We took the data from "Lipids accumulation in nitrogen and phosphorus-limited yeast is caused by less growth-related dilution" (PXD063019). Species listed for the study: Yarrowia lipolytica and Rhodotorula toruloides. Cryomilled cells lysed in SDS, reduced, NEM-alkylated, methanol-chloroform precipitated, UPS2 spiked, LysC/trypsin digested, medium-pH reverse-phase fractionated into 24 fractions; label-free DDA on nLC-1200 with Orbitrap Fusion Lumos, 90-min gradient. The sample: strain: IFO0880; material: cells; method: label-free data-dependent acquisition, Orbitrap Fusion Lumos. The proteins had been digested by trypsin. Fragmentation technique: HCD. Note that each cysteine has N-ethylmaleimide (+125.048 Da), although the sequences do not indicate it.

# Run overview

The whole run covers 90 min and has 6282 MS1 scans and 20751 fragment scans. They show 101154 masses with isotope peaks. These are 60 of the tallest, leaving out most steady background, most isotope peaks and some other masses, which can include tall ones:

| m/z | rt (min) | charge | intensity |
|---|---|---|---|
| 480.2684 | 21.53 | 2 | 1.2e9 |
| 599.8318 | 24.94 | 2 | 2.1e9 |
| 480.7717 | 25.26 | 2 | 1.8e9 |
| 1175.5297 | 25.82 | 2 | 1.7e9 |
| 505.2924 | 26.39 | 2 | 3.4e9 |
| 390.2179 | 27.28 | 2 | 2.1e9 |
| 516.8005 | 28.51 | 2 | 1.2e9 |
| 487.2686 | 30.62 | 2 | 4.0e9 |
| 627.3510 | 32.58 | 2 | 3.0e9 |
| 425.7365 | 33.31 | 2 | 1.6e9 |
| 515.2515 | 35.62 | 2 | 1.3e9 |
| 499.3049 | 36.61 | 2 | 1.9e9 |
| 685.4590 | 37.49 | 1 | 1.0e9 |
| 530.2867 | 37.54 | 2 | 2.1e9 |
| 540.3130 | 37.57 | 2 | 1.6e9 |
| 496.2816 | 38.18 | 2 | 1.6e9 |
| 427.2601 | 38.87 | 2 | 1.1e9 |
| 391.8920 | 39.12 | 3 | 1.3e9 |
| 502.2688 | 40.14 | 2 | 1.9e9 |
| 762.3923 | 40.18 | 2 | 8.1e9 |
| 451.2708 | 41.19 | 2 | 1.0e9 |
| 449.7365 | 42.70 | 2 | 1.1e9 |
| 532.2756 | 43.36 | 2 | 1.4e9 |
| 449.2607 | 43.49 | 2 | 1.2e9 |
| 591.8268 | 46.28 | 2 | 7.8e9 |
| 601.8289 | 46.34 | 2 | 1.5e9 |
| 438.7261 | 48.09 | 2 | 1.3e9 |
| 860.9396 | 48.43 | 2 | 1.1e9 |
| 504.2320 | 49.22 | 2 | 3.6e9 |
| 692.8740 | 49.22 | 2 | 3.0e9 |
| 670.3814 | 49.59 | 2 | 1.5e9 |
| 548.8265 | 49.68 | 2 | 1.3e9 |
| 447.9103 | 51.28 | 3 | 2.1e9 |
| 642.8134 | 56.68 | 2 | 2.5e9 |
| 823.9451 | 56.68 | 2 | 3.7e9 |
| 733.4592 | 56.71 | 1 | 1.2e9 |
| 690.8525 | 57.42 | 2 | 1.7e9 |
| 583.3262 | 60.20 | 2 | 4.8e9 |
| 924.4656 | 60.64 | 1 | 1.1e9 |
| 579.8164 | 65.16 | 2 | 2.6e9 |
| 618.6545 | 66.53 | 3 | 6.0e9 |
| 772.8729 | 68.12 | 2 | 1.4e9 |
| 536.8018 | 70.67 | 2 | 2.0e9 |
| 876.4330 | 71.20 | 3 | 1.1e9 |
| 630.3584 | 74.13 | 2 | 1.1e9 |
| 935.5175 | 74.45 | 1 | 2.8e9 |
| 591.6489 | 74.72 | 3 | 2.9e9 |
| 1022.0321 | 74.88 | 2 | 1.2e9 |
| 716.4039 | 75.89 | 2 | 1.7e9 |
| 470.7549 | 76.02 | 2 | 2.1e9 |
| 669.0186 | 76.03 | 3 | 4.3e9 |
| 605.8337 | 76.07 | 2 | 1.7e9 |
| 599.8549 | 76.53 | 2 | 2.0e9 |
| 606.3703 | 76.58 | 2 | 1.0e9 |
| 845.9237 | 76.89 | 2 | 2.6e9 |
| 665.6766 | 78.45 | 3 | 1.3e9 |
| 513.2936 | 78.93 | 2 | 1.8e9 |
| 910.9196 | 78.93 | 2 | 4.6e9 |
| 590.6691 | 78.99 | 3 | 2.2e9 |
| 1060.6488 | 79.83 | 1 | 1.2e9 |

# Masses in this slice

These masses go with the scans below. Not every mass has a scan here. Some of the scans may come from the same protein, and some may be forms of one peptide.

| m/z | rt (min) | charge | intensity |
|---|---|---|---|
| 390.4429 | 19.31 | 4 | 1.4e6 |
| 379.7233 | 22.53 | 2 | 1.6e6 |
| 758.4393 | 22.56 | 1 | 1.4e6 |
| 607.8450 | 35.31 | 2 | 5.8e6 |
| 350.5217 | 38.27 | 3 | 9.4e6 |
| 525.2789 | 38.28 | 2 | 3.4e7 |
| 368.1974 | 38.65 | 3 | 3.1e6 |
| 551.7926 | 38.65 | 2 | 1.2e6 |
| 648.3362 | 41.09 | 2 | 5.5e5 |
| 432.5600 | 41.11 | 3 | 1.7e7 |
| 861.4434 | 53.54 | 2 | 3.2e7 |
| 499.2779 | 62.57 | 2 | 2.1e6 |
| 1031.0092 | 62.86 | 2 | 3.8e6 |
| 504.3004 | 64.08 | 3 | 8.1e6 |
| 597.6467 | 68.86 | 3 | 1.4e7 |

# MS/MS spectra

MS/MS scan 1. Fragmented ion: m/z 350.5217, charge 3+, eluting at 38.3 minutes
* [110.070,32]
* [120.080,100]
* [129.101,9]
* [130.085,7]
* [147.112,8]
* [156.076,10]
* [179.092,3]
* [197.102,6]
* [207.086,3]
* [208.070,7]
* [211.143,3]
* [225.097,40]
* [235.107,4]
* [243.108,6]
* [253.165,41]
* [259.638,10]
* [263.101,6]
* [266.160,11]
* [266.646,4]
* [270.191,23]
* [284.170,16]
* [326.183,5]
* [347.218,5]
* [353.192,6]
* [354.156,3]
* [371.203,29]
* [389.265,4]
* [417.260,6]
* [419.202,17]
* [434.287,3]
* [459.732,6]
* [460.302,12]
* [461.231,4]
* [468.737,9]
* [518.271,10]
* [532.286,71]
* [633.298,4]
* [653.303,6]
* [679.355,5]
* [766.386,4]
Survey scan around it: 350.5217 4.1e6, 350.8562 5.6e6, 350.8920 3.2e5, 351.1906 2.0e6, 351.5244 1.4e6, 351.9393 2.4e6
What each peak is: y1 = 147.112, y2 = 284.170, y3 = 371.203, y4 = 518.271, y4++ = 259.638, y5 = 633.298, y7++ = 468.737, b2 = 270.191, b3 = 417.260, b4 = 532.286, b4++ = 266.646, b5 = 679.355, b6 = 766.386, y1-H2O = 129.101, y1-NH3 = 130.085, y2-H2O = 266.160, y3-H2O = 353.192, y7-H2O++ = 459.732, b2-NH3 = 253.165, a3 = 389.265, int SH-CO = 197.102, int SH-H2O = 207.086, int SH = 225.097, int FS = 235.107, int FD = 263.101, int RFD = 419.202, Imm-H = 110.070, Imm-F = 120.080
Leading candidate: LRFDFSHK (0.99)

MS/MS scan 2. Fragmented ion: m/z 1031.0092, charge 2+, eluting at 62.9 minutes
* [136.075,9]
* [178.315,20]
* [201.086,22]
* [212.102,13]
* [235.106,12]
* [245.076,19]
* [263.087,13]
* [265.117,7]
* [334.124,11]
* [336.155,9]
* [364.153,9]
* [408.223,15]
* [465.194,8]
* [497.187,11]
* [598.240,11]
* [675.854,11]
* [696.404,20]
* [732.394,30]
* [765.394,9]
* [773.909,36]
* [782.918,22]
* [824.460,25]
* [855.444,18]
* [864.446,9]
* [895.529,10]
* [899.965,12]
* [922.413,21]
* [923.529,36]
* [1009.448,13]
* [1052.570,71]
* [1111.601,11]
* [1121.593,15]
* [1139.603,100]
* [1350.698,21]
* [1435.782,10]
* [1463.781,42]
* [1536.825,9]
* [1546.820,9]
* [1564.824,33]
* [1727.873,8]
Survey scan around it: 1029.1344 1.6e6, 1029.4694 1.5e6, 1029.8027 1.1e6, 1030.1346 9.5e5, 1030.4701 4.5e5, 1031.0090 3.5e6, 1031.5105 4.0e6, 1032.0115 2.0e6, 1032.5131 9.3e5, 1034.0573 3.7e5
What each peak is: no ion series assigned
Leading candidate: unidentified

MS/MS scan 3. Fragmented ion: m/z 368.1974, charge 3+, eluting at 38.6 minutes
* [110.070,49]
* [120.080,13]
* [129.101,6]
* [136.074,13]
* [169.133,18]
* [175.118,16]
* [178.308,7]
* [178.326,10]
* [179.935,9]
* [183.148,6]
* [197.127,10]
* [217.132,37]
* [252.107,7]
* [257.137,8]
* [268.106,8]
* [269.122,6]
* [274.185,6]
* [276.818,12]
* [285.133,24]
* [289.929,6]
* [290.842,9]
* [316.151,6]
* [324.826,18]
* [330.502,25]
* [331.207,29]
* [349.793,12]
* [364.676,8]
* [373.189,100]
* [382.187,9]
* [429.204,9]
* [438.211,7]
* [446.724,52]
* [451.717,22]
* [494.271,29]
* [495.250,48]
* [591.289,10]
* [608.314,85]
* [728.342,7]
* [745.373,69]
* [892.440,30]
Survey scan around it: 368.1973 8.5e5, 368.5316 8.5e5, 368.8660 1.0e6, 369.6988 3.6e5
What each peak is: y1 = 175.118, y2 = 274.185, y3 = 331.207, y4 = 494.271, y5 = 608.314, y6 = 745.373, y6++ = 373.189, y7 = 892.440, y7++ = 446.724, y8++ = 495.250, y8+++ = 330.502, y5-NH3 = 591.289, y6-NH3 = 728.342, y6-NH3++ = 364.676, y7-NH3++ = 438.211, a2 = 183.148, int HN = 252.107, int FH-CO = 257.137, int FH = 285.133, int PFH = 382.187, Imm-H = 110.070, Imm-F = 120.080, Imm-Y = 136.074
Leading candidate: LPFHNYGVR (0.99)

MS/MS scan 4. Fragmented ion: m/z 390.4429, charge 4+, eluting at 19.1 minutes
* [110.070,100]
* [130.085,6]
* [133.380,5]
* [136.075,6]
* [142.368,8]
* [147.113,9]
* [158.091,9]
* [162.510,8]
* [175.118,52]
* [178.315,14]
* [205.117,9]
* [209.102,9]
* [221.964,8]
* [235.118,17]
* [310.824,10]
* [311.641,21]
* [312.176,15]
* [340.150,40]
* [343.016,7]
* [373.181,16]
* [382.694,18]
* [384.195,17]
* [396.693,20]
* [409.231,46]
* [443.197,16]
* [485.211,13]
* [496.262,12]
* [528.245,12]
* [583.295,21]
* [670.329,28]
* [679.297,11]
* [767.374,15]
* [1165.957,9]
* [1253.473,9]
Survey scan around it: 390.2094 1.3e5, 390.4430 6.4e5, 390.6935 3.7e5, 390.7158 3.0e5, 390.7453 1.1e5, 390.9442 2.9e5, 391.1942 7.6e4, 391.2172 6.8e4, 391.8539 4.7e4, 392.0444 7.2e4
What each peak is: y1 = 175.118, y2 = 312.176, y3 = 409.231, y3++ = 205.117, y4 = 496.262, y5 = 583.295, y6 = 670.329, y7 = 767.374, y7++ = 384.195, b2 = 235.118, b4 = 485.211, b5++ = 311.641, b6 = 679.297, b6++ = 340.150, b7++ = 396.693, y1-NH3 = 158.091, Imm-H = 110.070, Imm-Y = 136.075
Leading candidate: HPSYHGLPSSSPHR (0.99)

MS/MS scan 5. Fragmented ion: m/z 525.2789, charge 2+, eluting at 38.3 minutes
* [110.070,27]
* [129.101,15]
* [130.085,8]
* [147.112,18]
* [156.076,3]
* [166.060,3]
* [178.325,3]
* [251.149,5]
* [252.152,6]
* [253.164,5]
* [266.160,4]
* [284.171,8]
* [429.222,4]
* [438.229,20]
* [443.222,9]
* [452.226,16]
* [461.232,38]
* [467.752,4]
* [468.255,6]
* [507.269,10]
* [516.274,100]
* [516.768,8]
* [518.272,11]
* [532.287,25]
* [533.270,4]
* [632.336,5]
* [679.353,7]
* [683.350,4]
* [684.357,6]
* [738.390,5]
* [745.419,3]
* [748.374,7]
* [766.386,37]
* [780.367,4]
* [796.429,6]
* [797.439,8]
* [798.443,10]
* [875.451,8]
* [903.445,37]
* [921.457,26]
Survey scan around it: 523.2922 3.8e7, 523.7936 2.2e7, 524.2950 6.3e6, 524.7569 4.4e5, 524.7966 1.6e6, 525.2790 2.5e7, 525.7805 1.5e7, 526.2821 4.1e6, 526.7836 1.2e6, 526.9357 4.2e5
The same neutral mass as scan 1, in a different charge state and at about the same time. Recurring here: that scan's b4, b5, b6, y1, y2 and y4.
What each peak is: y1 = 147.112, y2 = 284.171, y4 = 518.272, y6 = 780.367, b4 = 532.287, b5 = 679.353, b6 = 766.386, b7 = 903.445, b7++ = 452.226, y1-H2O = 129.101, y1-NH3 = 130.085, y2-H2O = 266.160, b2-NH3 = 253.164, b6-H2O = 748.374, b7-H2O++ = 443.222, a6 = 738.390, a7 = 875.451, prec-H2O++ = 516.274, prec-NH3++ = 516.768, Imm-H = 110.070
Leading candidate: LRFDFSHK (0.99)

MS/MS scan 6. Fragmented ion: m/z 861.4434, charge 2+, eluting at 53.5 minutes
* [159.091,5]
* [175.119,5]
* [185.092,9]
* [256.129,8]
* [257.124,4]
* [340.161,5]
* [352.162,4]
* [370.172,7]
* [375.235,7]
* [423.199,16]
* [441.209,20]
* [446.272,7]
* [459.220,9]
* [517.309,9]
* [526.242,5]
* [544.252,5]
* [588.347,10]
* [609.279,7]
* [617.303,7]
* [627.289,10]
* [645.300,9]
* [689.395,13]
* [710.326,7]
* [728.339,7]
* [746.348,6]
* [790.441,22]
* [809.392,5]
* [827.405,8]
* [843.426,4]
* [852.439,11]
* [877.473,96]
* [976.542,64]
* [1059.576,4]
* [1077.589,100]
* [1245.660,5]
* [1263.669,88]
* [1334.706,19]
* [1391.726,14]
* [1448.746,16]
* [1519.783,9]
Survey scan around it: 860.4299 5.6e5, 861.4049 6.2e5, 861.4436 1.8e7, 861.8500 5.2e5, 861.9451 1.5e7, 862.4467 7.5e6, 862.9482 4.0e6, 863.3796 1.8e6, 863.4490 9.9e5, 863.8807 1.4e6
What each peak is: y1 = 175.119, y3 = 375.235, y4 = 446.272, y5 = 517.309, y6 = 588.347, y7 = 689.395, y8 = 790.441, y9 = 877.473, y10 = 976.542, y11 = 1077.589, y12 = 1263.669, y13 = 1334.706, y14 = 1391.726, y15 = 1448.746, y16 = 1519.783, b6 = 459.220, b7 = 645.300, b8 = 746.348, y11-H2O = 1059.576, y12-H2O = 1245.660, b2-H2O = 185.092, b3-H2O = 256.129, b5-H2O = 370.172, b6-H2O = 441.209, b7-H2O = 627.289, b8-H2O = 728.339, b9-H2O = 827.405, a7 = 617.303, prec-H2O++ = 852.439, int AGGA = 257.124, Imm-W = 159.091
Leading candidate: TTAGGAWTVSTTAAATVR (0.99)

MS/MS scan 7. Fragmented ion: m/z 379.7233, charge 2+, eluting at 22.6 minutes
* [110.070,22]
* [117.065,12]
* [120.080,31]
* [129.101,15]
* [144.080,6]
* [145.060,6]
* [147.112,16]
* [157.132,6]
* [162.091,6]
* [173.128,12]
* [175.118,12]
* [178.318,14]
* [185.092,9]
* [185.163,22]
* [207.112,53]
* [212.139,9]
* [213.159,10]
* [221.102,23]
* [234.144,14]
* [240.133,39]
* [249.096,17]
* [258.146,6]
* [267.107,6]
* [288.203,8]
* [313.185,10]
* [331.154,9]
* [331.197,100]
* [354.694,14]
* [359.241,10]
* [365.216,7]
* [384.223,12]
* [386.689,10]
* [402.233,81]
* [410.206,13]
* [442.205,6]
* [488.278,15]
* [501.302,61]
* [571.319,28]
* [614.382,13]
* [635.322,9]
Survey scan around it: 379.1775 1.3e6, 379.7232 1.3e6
What each peak is: y1 = 147.112, y2 = 234.144, y3 = 331.197, y4 = 402.233, y5 = 501.302, y6 = 614.382, b2 = 145.060, b3 = 258.146, y1-H2O = 129.101, y3-H2O = 313.185, y4-H2O = 384.223, b3-H2O = 240.133, a2 = 117.065, int PS = 185.092, int LV-CO = 185.163, int LV = 213.159
Leading candidate: GSLVAPSK (0.99)

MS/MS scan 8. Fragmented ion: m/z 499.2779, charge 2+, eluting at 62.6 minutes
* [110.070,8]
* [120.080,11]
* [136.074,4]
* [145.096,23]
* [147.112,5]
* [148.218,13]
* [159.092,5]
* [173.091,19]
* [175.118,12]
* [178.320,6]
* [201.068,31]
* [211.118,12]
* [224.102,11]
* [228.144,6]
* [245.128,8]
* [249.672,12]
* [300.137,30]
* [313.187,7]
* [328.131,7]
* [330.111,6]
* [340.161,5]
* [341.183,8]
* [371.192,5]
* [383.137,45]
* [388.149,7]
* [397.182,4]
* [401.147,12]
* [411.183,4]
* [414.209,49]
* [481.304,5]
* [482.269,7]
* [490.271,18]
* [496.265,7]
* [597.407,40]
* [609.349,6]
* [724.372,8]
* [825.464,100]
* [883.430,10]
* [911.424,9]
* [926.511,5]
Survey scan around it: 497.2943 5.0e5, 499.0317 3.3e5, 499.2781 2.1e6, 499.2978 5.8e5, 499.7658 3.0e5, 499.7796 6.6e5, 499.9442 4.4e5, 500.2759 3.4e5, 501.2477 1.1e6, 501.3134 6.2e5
What each peak is: y1 = 175.118, y4++ = 249.672, y5 = 597.407, y6 = 825.464, y7 = 926.511, b2 = 173.091, b3 = 401.147, b3-H2O = 383.137, a2 = 145.096, prec-H2O++ = 490.271, int CV-CO = 300.137, int CV = 328.131, int TC = 330.111
Leading candidate: ATCVPILR (0.85) / another sequence or form (0.15)

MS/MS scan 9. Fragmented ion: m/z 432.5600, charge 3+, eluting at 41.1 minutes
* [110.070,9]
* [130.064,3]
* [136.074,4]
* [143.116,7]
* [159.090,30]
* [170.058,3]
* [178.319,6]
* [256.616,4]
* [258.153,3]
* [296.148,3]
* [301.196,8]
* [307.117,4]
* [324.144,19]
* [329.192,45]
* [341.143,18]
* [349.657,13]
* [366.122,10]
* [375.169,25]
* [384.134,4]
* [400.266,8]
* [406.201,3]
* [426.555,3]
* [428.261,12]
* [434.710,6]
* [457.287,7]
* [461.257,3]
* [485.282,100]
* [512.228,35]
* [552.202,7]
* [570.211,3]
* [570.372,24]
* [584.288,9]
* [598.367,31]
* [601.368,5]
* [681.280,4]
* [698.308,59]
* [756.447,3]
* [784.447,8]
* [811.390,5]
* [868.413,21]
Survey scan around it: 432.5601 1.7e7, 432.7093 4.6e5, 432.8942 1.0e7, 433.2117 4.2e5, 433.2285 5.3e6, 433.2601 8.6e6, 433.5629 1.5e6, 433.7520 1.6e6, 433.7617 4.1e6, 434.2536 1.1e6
What each peak is: y2 = 375.169, y3 = 512.228, y3++ = 256.616, y4 = 698.308, y4++ = 349.657, y5 = 811.390, y5++ = 406.201, y6 = 868.413, y6++ = 434.710, b2 = 258.153, b3 = 329.192, b4 = 428.261, b5 = 485.282, b6 = 598.367, b7 = 784.447, b8++ = 461.257, y4-NH3 = 681.280, y4-NH3++ = 341.143, a3 = 301.196, a4 = 400.266, a5 = 457.287, a6 = 570.372, a7 = 756.447, prec-H2O+++ = 426.555, int WH-CO = 296.148, int WH = 324.144, int HC = 366.122, int WHC = 552.202, Imm-H = 110.070, Imm-W = 159.090
Leading candidate: RTAVGIWHCK (0.99)

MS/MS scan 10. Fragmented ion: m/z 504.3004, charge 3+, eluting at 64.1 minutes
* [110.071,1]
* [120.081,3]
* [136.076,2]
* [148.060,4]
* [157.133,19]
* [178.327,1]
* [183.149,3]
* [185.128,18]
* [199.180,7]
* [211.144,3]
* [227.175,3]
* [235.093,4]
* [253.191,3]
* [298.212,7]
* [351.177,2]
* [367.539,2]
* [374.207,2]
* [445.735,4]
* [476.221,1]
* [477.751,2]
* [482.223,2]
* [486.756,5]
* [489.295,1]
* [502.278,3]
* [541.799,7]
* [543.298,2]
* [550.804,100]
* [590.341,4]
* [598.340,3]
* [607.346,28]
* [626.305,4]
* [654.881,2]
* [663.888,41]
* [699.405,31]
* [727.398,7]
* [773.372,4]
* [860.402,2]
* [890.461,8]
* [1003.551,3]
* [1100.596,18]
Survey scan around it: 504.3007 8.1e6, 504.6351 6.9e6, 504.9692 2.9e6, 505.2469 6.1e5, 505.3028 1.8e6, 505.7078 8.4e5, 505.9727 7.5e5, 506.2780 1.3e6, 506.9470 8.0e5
What each peak is: y3 = 489.295, y4 = 590.341, y5 = 727.398, y6 = 890.461, y6++ = 445.735, y7 = 1003.551, y7++ = 502.278, y8 = 1100.596, y8++ = 550.804, y9++ = 607.346, y10++ = 663.888, y11++ = 699.405, b2 = 185.128, b3 = 298.212, y8-H2O++ = 541.799, y9-H2O++ = 598.340, y10-H2O++ = 654.881, a2 = 157.133, int LP-CO = 183.149, int LL-CO = 199.180, int LP = 211.144, int LL = 227.175, int PLY = 374.207, Imm-H = 110.071, Imm-Y = 136.076
Leading candidate: LALLPLYHTWRK (0.99)

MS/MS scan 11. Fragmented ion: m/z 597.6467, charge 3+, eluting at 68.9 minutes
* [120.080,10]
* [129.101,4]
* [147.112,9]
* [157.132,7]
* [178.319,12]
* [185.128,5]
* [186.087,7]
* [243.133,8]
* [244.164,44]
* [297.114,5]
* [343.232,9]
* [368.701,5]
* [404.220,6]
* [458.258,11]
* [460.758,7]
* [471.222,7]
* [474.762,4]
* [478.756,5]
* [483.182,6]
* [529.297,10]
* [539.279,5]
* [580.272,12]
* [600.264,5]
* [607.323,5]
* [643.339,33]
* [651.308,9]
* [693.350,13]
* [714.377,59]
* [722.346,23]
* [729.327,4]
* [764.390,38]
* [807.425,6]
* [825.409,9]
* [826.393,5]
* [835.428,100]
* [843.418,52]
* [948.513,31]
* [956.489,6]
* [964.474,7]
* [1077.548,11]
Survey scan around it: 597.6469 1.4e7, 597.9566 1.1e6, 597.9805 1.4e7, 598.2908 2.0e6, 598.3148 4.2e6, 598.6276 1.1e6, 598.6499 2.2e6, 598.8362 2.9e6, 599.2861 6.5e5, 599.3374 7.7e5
What each peak is: y1 = 147.112, y2 = 244.164, y3 = 343.232, y4 = 458.258, y5 = 529.297, y6 = 643.339, y7 = 714.377, y8 = 843.418, y9 = 956.489, y9++ = 478.756, b5 = 580.272, b6 = 693.350, b7 = 764.390, b8 = 835.428, b9 = 948.513, b9++ = 474.762, b10 = 1077.548, b10++ = 539.279, y1-H2O = 129.101, y8-H2O = 825.409, y8-NH3 = 826.393, int IA-CO = 157.132, int IA = 185.128, int AN = 186.087, int LE = 243.133
Leading candidate: LDVHDIAALEANADVPK (0.99)

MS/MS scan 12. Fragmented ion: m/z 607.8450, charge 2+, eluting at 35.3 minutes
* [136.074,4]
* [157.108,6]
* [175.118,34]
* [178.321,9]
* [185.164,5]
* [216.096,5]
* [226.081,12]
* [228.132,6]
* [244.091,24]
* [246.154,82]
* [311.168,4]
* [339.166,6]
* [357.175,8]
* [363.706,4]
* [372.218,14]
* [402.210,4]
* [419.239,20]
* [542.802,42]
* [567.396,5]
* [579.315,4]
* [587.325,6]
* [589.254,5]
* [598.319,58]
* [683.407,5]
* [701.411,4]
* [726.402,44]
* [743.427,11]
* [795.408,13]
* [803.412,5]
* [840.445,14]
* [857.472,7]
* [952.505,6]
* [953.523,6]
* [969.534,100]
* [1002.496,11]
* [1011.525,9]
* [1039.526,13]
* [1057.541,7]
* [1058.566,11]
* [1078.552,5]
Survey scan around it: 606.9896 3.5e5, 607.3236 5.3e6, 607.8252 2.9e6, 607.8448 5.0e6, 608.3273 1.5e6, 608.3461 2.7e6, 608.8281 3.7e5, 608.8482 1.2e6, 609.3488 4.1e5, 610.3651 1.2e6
What each peak is: y1 = 175.118, y2 = 246.154, y10 = 1058.566, b5 = 567.396, b9 = 969.534, y1-H2O = 157.108, b8-NH3++ = 419.239, b9-NH3 = 952.505
Leading candidate: RIIAITGEDAR (0.75) / another sequence or form (0.25)

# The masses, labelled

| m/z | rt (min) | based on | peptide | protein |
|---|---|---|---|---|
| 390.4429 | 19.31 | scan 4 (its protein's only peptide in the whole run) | HPSYHGLPSSSPHR | MFS general substrate transporter (A0A2S9ZYU7) (rests on one peptide) |
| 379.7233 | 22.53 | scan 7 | GSLVAPSK | Alanine--tRNA ligase (A0A0K3C8S3) |
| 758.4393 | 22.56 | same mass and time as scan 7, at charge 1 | GSLVAPSK | Alanine--tRNA ligase (A0A0K3C8S3) |
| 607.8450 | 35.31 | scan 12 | RIIAITGEDAR (uncertain) | Alanine--tRNA ligase (A0A0K3C8S3), if the peptide is right |
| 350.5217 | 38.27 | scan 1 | LRFDFSHK | Alanine--tRNA ligase (A0A0K3C8S3) |
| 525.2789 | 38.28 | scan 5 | LRFDFSHK | Alanine--tRNA ligase (A0A0K3C8S3) |
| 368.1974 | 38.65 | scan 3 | LPFHNYGVR | BY PROTMAP: gi|472585814|gb|EMS23356.1| glycosyltransferase family 2 protein [Rhodosporidium toruloides NP11] gi|647395792|emb|CDR37496.1| RHTO0S02e15588g1_1 [Rhodosporidium toruloides] (A0A0K3CCH1) |
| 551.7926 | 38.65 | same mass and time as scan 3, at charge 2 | LPFHNYGVR | BY PROTMAP: gi|472585814|gb|EMS23356.1| glycosyltransferase family 2 protein [Rhodosporidium toruloides NP11] gi|647395792|emb|CDR37496.1| RHTO0S02e15588g1_1 [Rhodosporidium toruloides] (A0A0K3CCH1) |
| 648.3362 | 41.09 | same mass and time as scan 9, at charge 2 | RTAVGIWHCK | 60S ribosomal protein L37a (A0A061BBT3) |
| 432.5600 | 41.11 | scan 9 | RTAVGIWHCK | 60S ribosomal protein L37a (A0A061BBT3) |
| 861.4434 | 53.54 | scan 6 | TTAGGAWTVSTTAAATVR | 60S ribosomal protein L37a (A0A061BBT3) |
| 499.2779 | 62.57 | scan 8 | ATCVPILR | BY PROTMAP: gi|472585814|gb|EMS23356.1| glycosyltransferase family 2 protein [Rhodosporidium toruloides NP11] gi|647395792|emb|CDR37496.1| RHTO0S02e15588g1_1 [Rhodosporidium toruloides] (A0A0K3CCH1) |
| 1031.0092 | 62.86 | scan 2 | no label | - |
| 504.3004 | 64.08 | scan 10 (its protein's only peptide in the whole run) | LALLPLYHTWRK | FGENESH: predicted gene_13.2 protein (A0A0K3CSZ7) (rests on one peptide) |
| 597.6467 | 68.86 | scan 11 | LDVHDIAALEANADVPK | Alanine--tRNA ligase (A0A0K3C8S3) |

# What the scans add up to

- Scans 1, 5, 7 and 11: 3 peptides of Alanine--tRNA ligase (FGENESH: predicted gene_2.62, A0A0K3C8S3). These scans cover residues 474-490 and 628-643 of its 957 residues. Scan 12 may belong here too.
- Scans 3 and 8: 2 peptides of BY PROTMAP: gi|472585814|gb|EMS23356.1| glycosyltransferase family 2 protein [Rhodosporidium toruloides NP11] gi|647395792|emb|CDR37496.1| RHTO0S02e15588g1_1 [Rhodosporidium toruloides] (FGENESH: predicted gene_5.19, A0A0K3CCH1). These scans cover residues 228-244 of its 470 residues.
- Scans 6 and 9: 2 peptides of 60S ribosomal protein L37a (FGENESH: predicted gene_2.640, A0A061BBT3). These scans cover residues 49-58 and 63-80 of its 92 residues.